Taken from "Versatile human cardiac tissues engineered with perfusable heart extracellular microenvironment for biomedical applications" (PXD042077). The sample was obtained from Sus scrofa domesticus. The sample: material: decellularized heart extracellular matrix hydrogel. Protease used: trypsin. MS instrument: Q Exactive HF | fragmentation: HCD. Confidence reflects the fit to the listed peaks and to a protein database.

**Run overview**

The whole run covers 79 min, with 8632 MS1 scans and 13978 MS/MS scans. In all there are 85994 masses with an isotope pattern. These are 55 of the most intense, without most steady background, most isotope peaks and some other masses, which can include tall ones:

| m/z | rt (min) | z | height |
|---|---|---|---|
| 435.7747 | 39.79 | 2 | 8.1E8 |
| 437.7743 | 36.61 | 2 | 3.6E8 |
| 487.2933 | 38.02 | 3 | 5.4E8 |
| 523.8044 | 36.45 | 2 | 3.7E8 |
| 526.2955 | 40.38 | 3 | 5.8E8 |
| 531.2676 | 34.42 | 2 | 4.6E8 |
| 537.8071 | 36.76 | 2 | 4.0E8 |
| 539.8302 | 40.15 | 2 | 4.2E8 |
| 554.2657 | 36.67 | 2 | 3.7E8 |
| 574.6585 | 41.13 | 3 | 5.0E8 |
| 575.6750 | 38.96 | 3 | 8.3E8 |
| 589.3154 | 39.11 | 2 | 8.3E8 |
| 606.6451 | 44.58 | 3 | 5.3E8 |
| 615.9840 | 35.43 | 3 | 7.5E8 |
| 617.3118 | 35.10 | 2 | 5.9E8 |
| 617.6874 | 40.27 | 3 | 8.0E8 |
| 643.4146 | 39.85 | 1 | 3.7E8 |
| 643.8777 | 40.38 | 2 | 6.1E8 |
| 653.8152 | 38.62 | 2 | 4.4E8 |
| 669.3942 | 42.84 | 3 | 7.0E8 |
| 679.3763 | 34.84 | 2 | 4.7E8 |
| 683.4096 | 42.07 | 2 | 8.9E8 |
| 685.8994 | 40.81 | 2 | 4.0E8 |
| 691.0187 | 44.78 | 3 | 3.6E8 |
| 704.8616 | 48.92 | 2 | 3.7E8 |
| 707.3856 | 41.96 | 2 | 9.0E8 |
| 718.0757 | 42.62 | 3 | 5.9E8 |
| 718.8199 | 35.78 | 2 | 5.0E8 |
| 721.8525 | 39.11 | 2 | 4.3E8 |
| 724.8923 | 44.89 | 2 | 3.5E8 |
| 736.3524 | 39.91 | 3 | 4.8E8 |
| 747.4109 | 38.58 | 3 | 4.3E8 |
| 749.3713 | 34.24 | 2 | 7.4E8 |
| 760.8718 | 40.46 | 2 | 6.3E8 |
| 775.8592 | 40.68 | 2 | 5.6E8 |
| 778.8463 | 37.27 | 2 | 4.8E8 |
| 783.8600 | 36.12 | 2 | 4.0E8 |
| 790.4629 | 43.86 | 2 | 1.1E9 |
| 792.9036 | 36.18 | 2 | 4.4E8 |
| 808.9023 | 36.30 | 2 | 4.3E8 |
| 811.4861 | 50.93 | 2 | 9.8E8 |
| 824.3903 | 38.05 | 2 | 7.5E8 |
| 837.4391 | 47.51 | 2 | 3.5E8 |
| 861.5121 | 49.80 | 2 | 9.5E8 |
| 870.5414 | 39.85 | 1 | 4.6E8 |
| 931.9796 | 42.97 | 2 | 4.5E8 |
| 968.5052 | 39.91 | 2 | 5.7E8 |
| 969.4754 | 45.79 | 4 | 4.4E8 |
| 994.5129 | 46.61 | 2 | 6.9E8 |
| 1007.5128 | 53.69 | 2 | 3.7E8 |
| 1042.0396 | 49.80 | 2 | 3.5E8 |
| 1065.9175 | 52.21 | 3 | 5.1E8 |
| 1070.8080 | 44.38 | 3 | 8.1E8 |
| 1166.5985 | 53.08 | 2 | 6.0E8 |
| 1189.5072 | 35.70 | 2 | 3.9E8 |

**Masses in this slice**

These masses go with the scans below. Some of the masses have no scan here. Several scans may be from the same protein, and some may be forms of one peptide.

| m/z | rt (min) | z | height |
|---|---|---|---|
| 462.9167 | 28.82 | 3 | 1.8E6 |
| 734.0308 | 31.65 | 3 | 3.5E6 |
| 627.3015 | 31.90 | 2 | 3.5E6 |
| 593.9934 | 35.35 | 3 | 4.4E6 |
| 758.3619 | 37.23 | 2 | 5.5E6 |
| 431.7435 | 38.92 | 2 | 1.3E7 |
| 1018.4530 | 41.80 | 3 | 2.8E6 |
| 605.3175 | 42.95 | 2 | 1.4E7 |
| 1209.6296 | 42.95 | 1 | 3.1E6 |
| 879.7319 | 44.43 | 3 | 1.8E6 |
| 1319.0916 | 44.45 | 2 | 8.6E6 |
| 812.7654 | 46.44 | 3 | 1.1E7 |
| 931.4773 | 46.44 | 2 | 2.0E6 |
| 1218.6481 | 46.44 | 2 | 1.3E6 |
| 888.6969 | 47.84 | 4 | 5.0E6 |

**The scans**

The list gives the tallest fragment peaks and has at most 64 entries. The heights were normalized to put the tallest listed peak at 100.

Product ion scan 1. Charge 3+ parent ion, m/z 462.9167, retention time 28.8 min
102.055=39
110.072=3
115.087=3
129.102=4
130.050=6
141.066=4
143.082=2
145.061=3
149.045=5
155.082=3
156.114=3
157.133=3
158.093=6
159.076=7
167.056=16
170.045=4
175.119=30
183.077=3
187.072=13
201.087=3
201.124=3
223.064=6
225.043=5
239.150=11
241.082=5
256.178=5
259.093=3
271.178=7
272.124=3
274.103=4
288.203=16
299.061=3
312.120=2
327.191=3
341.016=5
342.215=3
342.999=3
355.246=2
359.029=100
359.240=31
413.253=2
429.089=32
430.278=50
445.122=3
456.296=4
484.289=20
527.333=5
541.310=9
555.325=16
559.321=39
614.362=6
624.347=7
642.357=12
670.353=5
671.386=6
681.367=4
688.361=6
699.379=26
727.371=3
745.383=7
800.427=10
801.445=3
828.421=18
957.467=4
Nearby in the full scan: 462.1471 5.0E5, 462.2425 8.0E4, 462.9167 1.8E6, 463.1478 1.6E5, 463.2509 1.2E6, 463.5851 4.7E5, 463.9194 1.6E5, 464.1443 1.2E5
Call: VRVEASGEEAALR
Certainty: very strong, 99%
Matched peaks:
y1 175.119
y2 288.203
y3 359.240
y4 430.278
y5 559.321
y6 688.361
y7 745.383
b2 256.178
b3 355.246
b4 484.289
b5 555.325
b6 642.357
b7 699.379
b8 828.421
b9 957.467
y1-17 158.093
y2-17 271.178
y3-17 342.215
y4-17 413.253
y5-18 541.310
y6-18 670.353
y7-18 727.371
b2-17 239.150
b6-18 624.347
b7-18 681.367
a4 456.296
a5 527.333
a6 614.362
a7 671.386
a8 800.427
AA-28 internal 115.087
AS-18 internal 141.066
AA internal 143.082
SG internal 145.061
AS internal 159.076
EA-18 internal 183.077
GE internal 187.072
EA internal 201.087
EE-18 internal 241.082
EE internal 259.093
EAA internal 272.124
SGE internal 274.103
imm. E 102.055

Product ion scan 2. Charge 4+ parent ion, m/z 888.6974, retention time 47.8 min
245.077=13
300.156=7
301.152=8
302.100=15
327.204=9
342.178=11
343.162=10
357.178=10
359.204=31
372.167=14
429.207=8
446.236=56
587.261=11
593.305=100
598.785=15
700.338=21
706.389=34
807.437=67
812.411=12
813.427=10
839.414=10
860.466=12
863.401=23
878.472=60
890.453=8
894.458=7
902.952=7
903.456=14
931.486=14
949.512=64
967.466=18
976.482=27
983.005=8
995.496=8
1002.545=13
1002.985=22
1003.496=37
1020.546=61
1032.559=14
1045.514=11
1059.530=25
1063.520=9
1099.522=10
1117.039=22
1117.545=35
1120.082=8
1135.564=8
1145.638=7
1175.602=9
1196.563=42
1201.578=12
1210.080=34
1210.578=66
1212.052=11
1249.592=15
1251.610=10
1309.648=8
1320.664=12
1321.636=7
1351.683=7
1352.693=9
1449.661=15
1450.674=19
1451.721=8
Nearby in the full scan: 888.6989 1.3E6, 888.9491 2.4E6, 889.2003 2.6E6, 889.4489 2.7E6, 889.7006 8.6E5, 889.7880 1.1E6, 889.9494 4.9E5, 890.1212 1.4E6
Call: AYHTNLYLSADAEKVQEAIDEGIAAATIFSPSR
Certainty: very strong, 99%
Matched peaks:
y3 359.204
y4 446.236
y5 593.305
y6 706.389
y7 807.437
y8 878.472
y9 949.512
y10 1020.546
b3 372.167
b5 587.261
b6 700.338
b7 863.401
b8 976.482
b9 1063.520
b11 1249.592
b13 1449.661
b16(2+) 902.952
b17(2+) 967.466
b18(2+) 1002.985
b19(2+) 1059.530
b20(2+) 1117.039
b22(2+) 1210.080
y3-17 342.178
y4-17 429.207
y8-18 860.466
y9-18 931.486
y10-18 1002.545
b9-18 1045.514
b10-17 1117.545
b22-17(2+) 1201.578
DE internal 245.077
AID internal 300.156
DEG internal 302.100
IAAA internal 327.204
VQE internal 357.178
b16(2+) M+1 903.456
b18(2+) M+1 1003.496
b22(2+) M+1 1210.578
b13 M+1 1450.674

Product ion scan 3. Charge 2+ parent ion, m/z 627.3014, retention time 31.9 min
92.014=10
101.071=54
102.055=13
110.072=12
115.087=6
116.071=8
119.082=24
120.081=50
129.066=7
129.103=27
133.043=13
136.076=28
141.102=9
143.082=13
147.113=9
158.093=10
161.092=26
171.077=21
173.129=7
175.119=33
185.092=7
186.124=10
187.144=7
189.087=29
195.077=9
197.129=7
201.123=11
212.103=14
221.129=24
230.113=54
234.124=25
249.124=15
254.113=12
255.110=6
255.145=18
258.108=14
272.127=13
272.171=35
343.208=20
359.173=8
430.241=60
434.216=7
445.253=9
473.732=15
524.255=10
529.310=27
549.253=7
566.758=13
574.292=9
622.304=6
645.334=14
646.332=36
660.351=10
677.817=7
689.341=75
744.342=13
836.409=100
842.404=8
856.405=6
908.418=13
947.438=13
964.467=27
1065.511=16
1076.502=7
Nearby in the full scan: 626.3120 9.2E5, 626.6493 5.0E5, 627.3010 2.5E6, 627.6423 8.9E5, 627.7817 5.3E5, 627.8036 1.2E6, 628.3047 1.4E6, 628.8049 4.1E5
Call: TSTQFC(+57.02)VSAPR
Certainty: very strong, 99%
Matched peaks:
y1 175.119
y2 272.171
y3 343.208
y4 430.241
y5 529.310
y6 689.341
y7 836.409
y8 964.467
y9 1065.511
b2 189.087
y1-17 158.093
y2-17 255.145
y8-17 947.438
y8-18(2+) 473.732
y9-18(2+) 524.255
b2-18 171.077
b3-18 272.127
a2 161.092
TQ-18 internal 212.103
TQ internal 230.113
imm. Q 101.071
imm. F 120.081
imm. C(cam) 133.043

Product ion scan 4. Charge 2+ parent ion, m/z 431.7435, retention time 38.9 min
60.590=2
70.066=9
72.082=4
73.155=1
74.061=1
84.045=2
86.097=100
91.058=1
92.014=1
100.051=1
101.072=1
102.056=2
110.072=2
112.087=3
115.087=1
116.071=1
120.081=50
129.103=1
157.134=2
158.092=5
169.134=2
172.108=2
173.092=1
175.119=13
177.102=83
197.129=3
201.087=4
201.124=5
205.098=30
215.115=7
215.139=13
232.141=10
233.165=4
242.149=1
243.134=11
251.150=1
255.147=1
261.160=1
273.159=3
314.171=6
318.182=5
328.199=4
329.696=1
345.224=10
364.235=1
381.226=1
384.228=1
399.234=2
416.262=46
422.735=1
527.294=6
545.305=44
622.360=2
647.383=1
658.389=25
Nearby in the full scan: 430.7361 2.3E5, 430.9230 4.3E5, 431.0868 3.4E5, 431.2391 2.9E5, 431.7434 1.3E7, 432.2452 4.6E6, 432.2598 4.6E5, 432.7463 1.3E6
Call: GFLEALGR
Certainty: very strong, 99%
Matched peaks:
y1 175.119
y2 232.141
y3 345.224
y4 416.262
y5 545.305
y5(2+) 273.159
y6 658.389
y6(2+) 329.696
b2 205.098
b3 318.182
y1-17 158.092
y2-17 215.115
y3-17 328.199
y4-17 399.234
y5-18 527.294
a2 177.102
precursor-18(2+) 422.735
EA-28 internal 173.092
EA internal 201.087
LE-28 internal 215.139
FL-28 internal 233.165
ALG internal 242.149
LE internal 243.134
FL internal 261.160
LEA internal 314.171
imm. E-18 84.045
imm. L/I 86.097
imm. E 102.056
imm. R-17 112.087
imm. F 120.081

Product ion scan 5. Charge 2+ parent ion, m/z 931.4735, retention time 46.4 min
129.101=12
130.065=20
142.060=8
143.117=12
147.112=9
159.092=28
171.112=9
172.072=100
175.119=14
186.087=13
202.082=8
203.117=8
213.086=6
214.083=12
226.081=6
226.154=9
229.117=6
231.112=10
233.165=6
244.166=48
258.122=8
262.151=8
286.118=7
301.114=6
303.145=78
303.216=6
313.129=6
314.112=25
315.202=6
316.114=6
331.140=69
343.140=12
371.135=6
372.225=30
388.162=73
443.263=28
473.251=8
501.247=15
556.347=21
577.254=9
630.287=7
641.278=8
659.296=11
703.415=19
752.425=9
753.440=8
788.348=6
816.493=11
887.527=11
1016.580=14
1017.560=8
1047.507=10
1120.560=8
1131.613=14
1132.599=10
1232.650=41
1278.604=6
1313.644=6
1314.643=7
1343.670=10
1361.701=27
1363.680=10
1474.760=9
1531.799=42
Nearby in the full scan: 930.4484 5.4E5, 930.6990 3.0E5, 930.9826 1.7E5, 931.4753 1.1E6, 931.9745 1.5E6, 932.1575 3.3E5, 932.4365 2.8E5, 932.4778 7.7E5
Call: (+57.02)-SWGLETDEALFLAGAPK
Certainty: weak, 50%
Matched peaks:
y1 147.112
y2 244.166
y3 315.202
y4 372.225
y5 443.263
y6 556.347
y7 703.415
y8 816.493
y9 887.527
y10 1016.580
y11 1131.613
y12 1232.650
y13 1361.701
y15 1531.799
b2 331.140
b3 388.162
b4 501.247
b5 630.287
y1-18 129.101
y2-18 226.154
y13-18 1343.670
b2-18 313.129
a2 303.145
a4 473.251
GL-28 internal 143.117
GL internal 171.112
DEA internal 316.114
imm. W 159.092

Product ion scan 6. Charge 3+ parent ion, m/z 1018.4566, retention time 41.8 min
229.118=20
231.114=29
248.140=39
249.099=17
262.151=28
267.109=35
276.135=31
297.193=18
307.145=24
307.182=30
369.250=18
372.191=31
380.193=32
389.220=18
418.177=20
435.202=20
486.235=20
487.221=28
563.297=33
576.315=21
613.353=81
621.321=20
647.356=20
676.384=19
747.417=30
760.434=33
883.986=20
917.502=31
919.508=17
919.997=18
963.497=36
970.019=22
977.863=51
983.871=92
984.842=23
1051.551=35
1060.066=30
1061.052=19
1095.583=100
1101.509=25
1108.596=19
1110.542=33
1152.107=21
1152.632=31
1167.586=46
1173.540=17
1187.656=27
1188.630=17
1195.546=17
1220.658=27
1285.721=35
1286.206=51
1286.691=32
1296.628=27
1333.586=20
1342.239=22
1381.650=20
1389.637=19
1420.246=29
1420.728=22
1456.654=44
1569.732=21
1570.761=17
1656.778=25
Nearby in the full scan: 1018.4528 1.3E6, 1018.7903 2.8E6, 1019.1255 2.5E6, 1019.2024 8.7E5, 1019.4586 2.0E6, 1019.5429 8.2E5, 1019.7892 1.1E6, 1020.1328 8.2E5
Call: QFLDC(+57.02)STTQ(+0.98)SDLSLC(+57.02)EGFSEALKQC(+57.02)K
Certainty: strong, 90%
Matched peaks:
y2 307.145
y3 435.202
y4 563.297
y5 676.384
y6 747.417
y8 963.497
y10 1167.586
y11 1296.628
y12 1456.654
y13 1569.732
y14 1656.778
y19(2+) 1101.509
y21(2+) 1195.546
y24(2+) 1389.637
b2 276.135
b3 389.220
y3-17 418.177
b3-17 372.191
b4-18 486.235
b4-17 487.221
a2 248.140

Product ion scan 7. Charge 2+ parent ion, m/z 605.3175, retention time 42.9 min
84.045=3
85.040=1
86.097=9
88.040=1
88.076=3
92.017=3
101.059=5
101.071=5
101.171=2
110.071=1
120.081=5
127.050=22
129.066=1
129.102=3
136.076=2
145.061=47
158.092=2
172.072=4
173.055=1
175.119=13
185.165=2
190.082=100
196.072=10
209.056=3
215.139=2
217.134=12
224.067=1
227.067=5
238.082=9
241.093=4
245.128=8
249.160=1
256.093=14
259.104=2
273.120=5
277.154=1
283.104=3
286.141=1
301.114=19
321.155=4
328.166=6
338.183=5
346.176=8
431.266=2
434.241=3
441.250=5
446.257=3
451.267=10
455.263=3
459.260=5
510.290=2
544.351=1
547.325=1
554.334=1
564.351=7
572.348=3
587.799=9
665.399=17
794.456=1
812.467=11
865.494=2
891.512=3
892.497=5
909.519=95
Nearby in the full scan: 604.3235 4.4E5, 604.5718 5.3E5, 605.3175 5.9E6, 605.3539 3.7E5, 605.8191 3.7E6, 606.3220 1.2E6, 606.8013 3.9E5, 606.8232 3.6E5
Call: (+57.02)-DQPFTILYR
Certainty: strong, 85%
Matched peaks:
y1 175.119
y2 338.183
y3 451.267
y4 564.351
y5 665.399
y6 812.467
y7 909.519
y7(2+) 455.263
b1 173.055
b2 301.114
y1-17 158.092
y2-17 321.155
y3-17 434.241
y4-17 547.325
y6-18 794.456
y7-18 891.512
y7-17 892.497
y7-18(2+) 446.257
y8-18(2+) 510.290
b2-18 283.104
a1 145.061
a2 273.120
TI internal 215.139
PF-28 internal 217.134
PF internal 245.128
LY-28 internal 249.160
LY internal 277.154
PFT-18 internal 328.166
PFT internal 346.176
PFTI internal 459.260
PFTIL internal 572.348
imm. Q-17 84.045
imm. L/I 86.097
imm. D 88.040
imm. Q 101.071
imm. F 120.081
imm. Y 136.076

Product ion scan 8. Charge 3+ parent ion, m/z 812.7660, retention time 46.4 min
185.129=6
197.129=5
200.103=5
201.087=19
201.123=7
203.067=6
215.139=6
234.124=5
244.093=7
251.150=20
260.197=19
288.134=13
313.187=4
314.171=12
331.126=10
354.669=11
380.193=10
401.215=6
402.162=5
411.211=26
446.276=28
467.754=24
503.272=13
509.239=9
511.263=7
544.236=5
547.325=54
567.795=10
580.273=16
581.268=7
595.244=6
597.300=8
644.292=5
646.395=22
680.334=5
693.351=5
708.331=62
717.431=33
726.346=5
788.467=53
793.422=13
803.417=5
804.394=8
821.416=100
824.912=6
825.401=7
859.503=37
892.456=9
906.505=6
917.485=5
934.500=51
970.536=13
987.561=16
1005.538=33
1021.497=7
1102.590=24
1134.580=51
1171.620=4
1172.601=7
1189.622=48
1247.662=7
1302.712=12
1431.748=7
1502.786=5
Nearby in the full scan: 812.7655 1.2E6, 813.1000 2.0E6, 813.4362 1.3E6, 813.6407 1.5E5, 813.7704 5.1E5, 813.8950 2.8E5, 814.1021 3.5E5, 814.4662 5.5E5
Call: LHEEAQLLAELSDQAAAVTWLK
Certainty: very strong, 99%
Matched peaks:
y2 260.197
y3 446.276
y4 547.325
y5 646.395
y6 717.431
y7 788.467
y8 859.503
y9 987.561
y10 1102.590
y11 1189.622
y12 1302.712
y13 1431.748
y14 1502.786
b2 251.150
b3 380.193
b4 509.239
b5 580.273
b6 708.331
b6(2+) 354.669
b7 821.416
b7(2+) 411.211
b8 934.500
b8(2+) 467.754
b9 1005.538
b9(2+) 503.272
b10 1134.580
b10(2+) 567.795
b11 1247.662
b15(2+) 824.912
y9-17 970.536
y11-18 1171.620
y11-17 1172.601
b7-17 804.394
a6 680.334
a7 793.422
a8 906.505
LA internal 185.129
AQ internal 200.103
EA internal 201.087
LS internal 201.123
SD internal 203.067
DQ internal 244.093
TW internal 288.134
AQL internal 313.187
LAE internal 314.171
SDQ internal 331.126
SDQA internal 402.162

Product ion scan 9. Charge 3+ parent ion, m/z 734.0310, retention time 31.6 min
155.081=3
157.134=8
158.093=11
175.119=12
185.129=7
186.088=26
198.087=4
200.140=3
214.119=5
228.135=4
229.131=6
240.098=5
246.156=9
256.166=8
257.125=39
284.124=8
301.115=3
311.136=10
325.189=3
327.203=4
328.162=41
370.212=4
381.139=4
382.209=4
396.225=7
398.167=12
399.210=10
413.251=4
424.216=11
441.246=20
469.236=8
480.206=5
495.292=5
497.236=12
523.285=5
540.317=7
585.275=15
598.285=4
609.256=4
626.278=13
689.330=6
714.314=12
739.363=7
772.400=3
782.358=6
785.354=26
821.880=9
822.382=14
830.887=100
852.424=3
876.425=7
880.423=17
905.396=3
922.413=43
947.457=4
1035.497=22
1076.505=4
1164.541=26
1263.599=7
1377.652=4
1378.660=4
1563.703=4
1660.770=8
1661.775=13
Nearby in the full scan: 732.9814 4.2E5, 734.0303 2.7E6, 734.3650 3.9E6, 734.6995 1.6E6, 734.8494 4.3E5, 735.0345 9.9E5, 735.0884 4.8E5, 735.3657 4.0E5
Call: NAAALVPGENVEIHAEGESHR
Certainty: very strong, 99%
Matched peaks:
y1 175.119
y3 399.210
y5 585.275
y6 714.314
y7 785.354
y8 922.413
y9 1035.497
y10 1164.541
y11 1263.599
y12 1377.652
y12(2+) 689.330
y14 1563.703
y14(2+) 782.358
y15 1660.770
y15(2+) 830.887
y16(2+) 880.423
b2 186.088
b3 257.125
b4 328.162
b5 441.246
b6 540.317
y8-17 905.396
y15-18(2+) 821.880
y15-17(2+) 822.382
b3-17 240.098
b4-17 311.136
b5-17 424.216
b6-17 523.285
a2 158.093
a3 229.131
a5 413.251
PG internal 155.081
AL-28 internal 157.134
AL internal 185.129
NV internal 214.119
AAL internal 256.166
PGE internal 284.124
GEN internal 301.115
AAAL internal 327.203
PGEN internal 398.167
PGENV internal 497.236
PGENVE internal 626.278
y12 M+1 1378.660
y15 M+1 1661.775

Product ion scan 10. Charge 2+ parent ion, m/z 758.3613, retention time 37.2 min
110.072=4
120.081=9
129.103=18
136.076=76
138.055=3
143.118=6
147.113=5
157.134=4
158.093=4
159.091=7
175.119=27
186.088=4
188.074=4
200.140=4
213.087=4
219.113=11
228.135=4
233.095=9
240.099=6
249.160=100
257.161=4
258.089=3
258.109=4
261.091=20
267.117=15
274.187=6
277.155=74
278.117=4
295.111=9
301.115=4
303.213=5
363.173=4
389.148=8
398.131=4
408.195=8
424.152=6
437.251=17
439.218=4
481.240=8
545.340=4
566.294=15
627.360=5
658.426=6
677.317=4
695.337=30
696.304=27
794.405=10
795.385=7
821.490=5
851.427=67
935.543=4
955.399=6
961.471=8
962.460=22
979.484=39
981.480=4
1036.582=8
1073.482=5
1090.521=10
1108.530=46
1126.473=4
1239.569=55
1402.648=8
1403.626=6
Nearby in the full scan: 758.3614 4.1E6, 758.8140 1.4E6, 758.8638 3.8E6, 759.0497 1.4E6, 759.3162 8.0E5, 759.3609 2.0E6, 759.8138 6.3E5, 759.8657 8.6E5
Call: IYMEQGVEEYVR
Certainty: very strong, 99%
Matched peaks:
y1 175.119
y2 274.187
y3 437.251
y4 566.294
y5 695.337
y6 794.405
y7 851.427
y8 979.484
y9 1108.530
y10 1239.569
b2 277.155
b3 408.195
y1-17 158.093
y2-17 257.161
y8-18 961.471
y8-17 962.460
y8-18(2+) 481.240
y9-18 1090.521
a2 249.160
QG internal 186.088
ME-28 internal 233.095
EQ-18 internal 240.099
EQ internal 258.109
ME internal 261.091
YM-28 internal 267.117
YM internal 295.111
MEQ internal 389.148
YME internal 424.152
imm. Y 136.076

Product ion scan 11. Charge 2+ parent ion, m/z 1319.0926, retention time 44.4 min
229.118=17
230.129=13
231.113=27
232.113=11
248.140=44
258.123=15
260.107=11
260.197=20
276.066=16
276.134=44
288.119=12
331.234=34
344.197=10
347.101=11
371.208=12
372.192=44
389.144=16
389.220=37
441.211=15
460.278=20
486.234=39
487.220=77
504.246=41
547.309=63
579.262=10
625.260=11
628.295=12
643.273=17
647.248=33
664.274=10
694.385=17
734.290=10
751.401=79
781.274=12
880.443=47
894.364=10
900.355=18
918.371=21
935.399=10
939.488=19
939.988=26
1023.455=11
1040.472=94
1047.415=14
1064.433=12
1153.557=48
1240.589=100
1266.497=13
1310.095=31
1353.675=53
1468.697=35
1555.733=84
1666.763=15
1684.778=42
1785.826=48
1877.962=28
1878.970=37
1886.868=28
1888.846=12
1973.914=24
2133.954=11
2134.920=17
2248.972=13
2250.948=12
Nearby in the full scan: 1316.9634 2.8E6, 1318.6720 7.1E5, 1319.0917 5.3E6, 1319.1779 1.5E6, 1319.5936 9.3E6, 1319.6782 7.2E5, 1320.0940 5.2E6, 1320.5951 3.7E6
Compared with scan 6, this peptide measures about 416.18 Da lighter. Shared peaks include that scan's b2 and b3. Shifted by that mass: scan 6's y6 to 331.234 (y3 here), y8 to 547.309 (y5 here), y10 to 751.401 (y7 here), y11 to 880.443 (y8 here), y12 to 1040.472 (y9 here).
Call: QFLDC(+57.02)STTQ(+0.98)SDLSLC(+57.02)EGFSEALK
Certainty: very strong, 99%
Matched peaks:
y2 260.197
y3 331.234
y4 460.278
y5 547.309
y7 751.401
y8 880.443
y9 1040.472
y10 1153.557
y11 1240.589
y12 1353.675
y13 1468.697
y14 1555.733
y15 1684.778
y16 1785.826
y17 1886.868
y18 1973.914
y20 2248.972
b2 276.134
b3 389.220
b4 504.246
b5 664.274
y9-17 1023.455
y15-18 1666.763
b2-18 258.123
b3-18 371.208
b3-17 372.192
b4-18 486.234
b4-17 487.220
b5-17 647.248
b6-17 734.290
b8-18 935.399
b9-18 1064.433
b11-18 1266.497
a2 248.140
precursor-18(2+) 1310.095
LD internal 229.118
DC(+57.02) internal 276.066
SEA internal 288.119
C(+57.02)EG internal 347.101

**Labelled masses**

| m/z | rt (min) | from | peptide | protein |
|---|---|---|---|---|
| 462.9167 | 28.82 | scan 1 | VRVEASGEEAALR | non-specific serine/threonine protein kinase (A0A8D1NFF7) |
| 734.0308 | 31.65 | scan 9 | NAAALVPGENVEIHAEGESHR | a variant or close relative of non-specific serine/threonine protein kinase (A0A8D1NFF7) |
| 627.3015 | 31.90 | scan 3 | TSTQFC(+57.02)VSAPR | non-specific serine/threonine protein kinase (A0A8D1NFF7) |
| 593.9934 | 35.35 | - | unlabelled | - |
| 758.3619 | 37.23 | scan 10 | IYMEQGVEEYVR | 5'-nucleotidase, cytosolic IA (A0A4X1VW19) |
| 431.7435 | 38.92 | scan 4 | GFLEALGR | 5'-nucleotidase, cytosolic IA (A0A4X1VW19) |
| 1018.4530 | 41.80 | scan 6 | QFLDC(+57.02)STTQ(+0.98)SDLSLC(+57.02)EGFSEALKQC(+57.02)K | CHCHD10 |
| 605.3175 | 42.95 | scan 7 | (+57.02)-DQPFTILYR | Fibulin-5 (A0A480VMY9) |
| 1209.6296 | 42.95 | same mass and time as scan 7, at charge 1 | (+57.02)-DQPFTILYR | Fibulin-5 (A0A480VMY9) |
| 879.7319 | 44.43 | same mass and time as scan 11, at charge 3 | QFLDC(+57.02)STTQ(+0.98)SDLSLC(+57.02)EGFSEALK | CHCHD10 |
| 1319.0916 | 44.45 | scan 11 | QFLDC(+57.02)STTQ(+0.98)SDLSLC(+57.02)EGFSEALK | CHCHD10 |
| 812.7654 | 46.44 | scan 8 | LHEEAQLLAELSDQAAAVTWLK | non-specific serine/threonine protein kinase (A0A8D1NFF7) |
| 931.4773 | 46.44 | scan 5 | (+57.02)-SWGLETDEALFLAGAPK (only a guess) | 5'-nucleotidase, cytosolic IA (A0A4X1VW19), if the peptide is right |
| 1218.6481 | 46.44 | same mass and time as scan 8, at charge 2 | LHEEAQLLAELSDQAAAVTWLK | non-specific serine/threonine protein kinase (A0A8D1NFF7) |
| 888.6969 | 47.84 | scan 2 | AYHTNLYLSADAEKVQEAIDEGIAAATIFSPSR | 5'-nucleotidase, cytosolic IA (A0A4X1VW19) |

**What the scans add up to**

- Scans 1, 3, 8 and 9: 4 peptides of non-specific serine/threonine protein kinase (A0A8D1NFF7) or of its close relatives.
- Scans 2, 4 and 10: 3 peptides of 5'-nucleotidase, cytosolic IA (A0A4X1VW19). These scans cover residues 245-256, 340-372 and 427-434 of its 543 residues. Scan 5 may belong here too.
- Scans 6 and 11: 2 peptides of Coiled-coil-helix-coiled-coil-helix domain containing 10 (CHCHD10, A0A4X1V0Z4). These scans cover residues 108-133 of its 142 residues.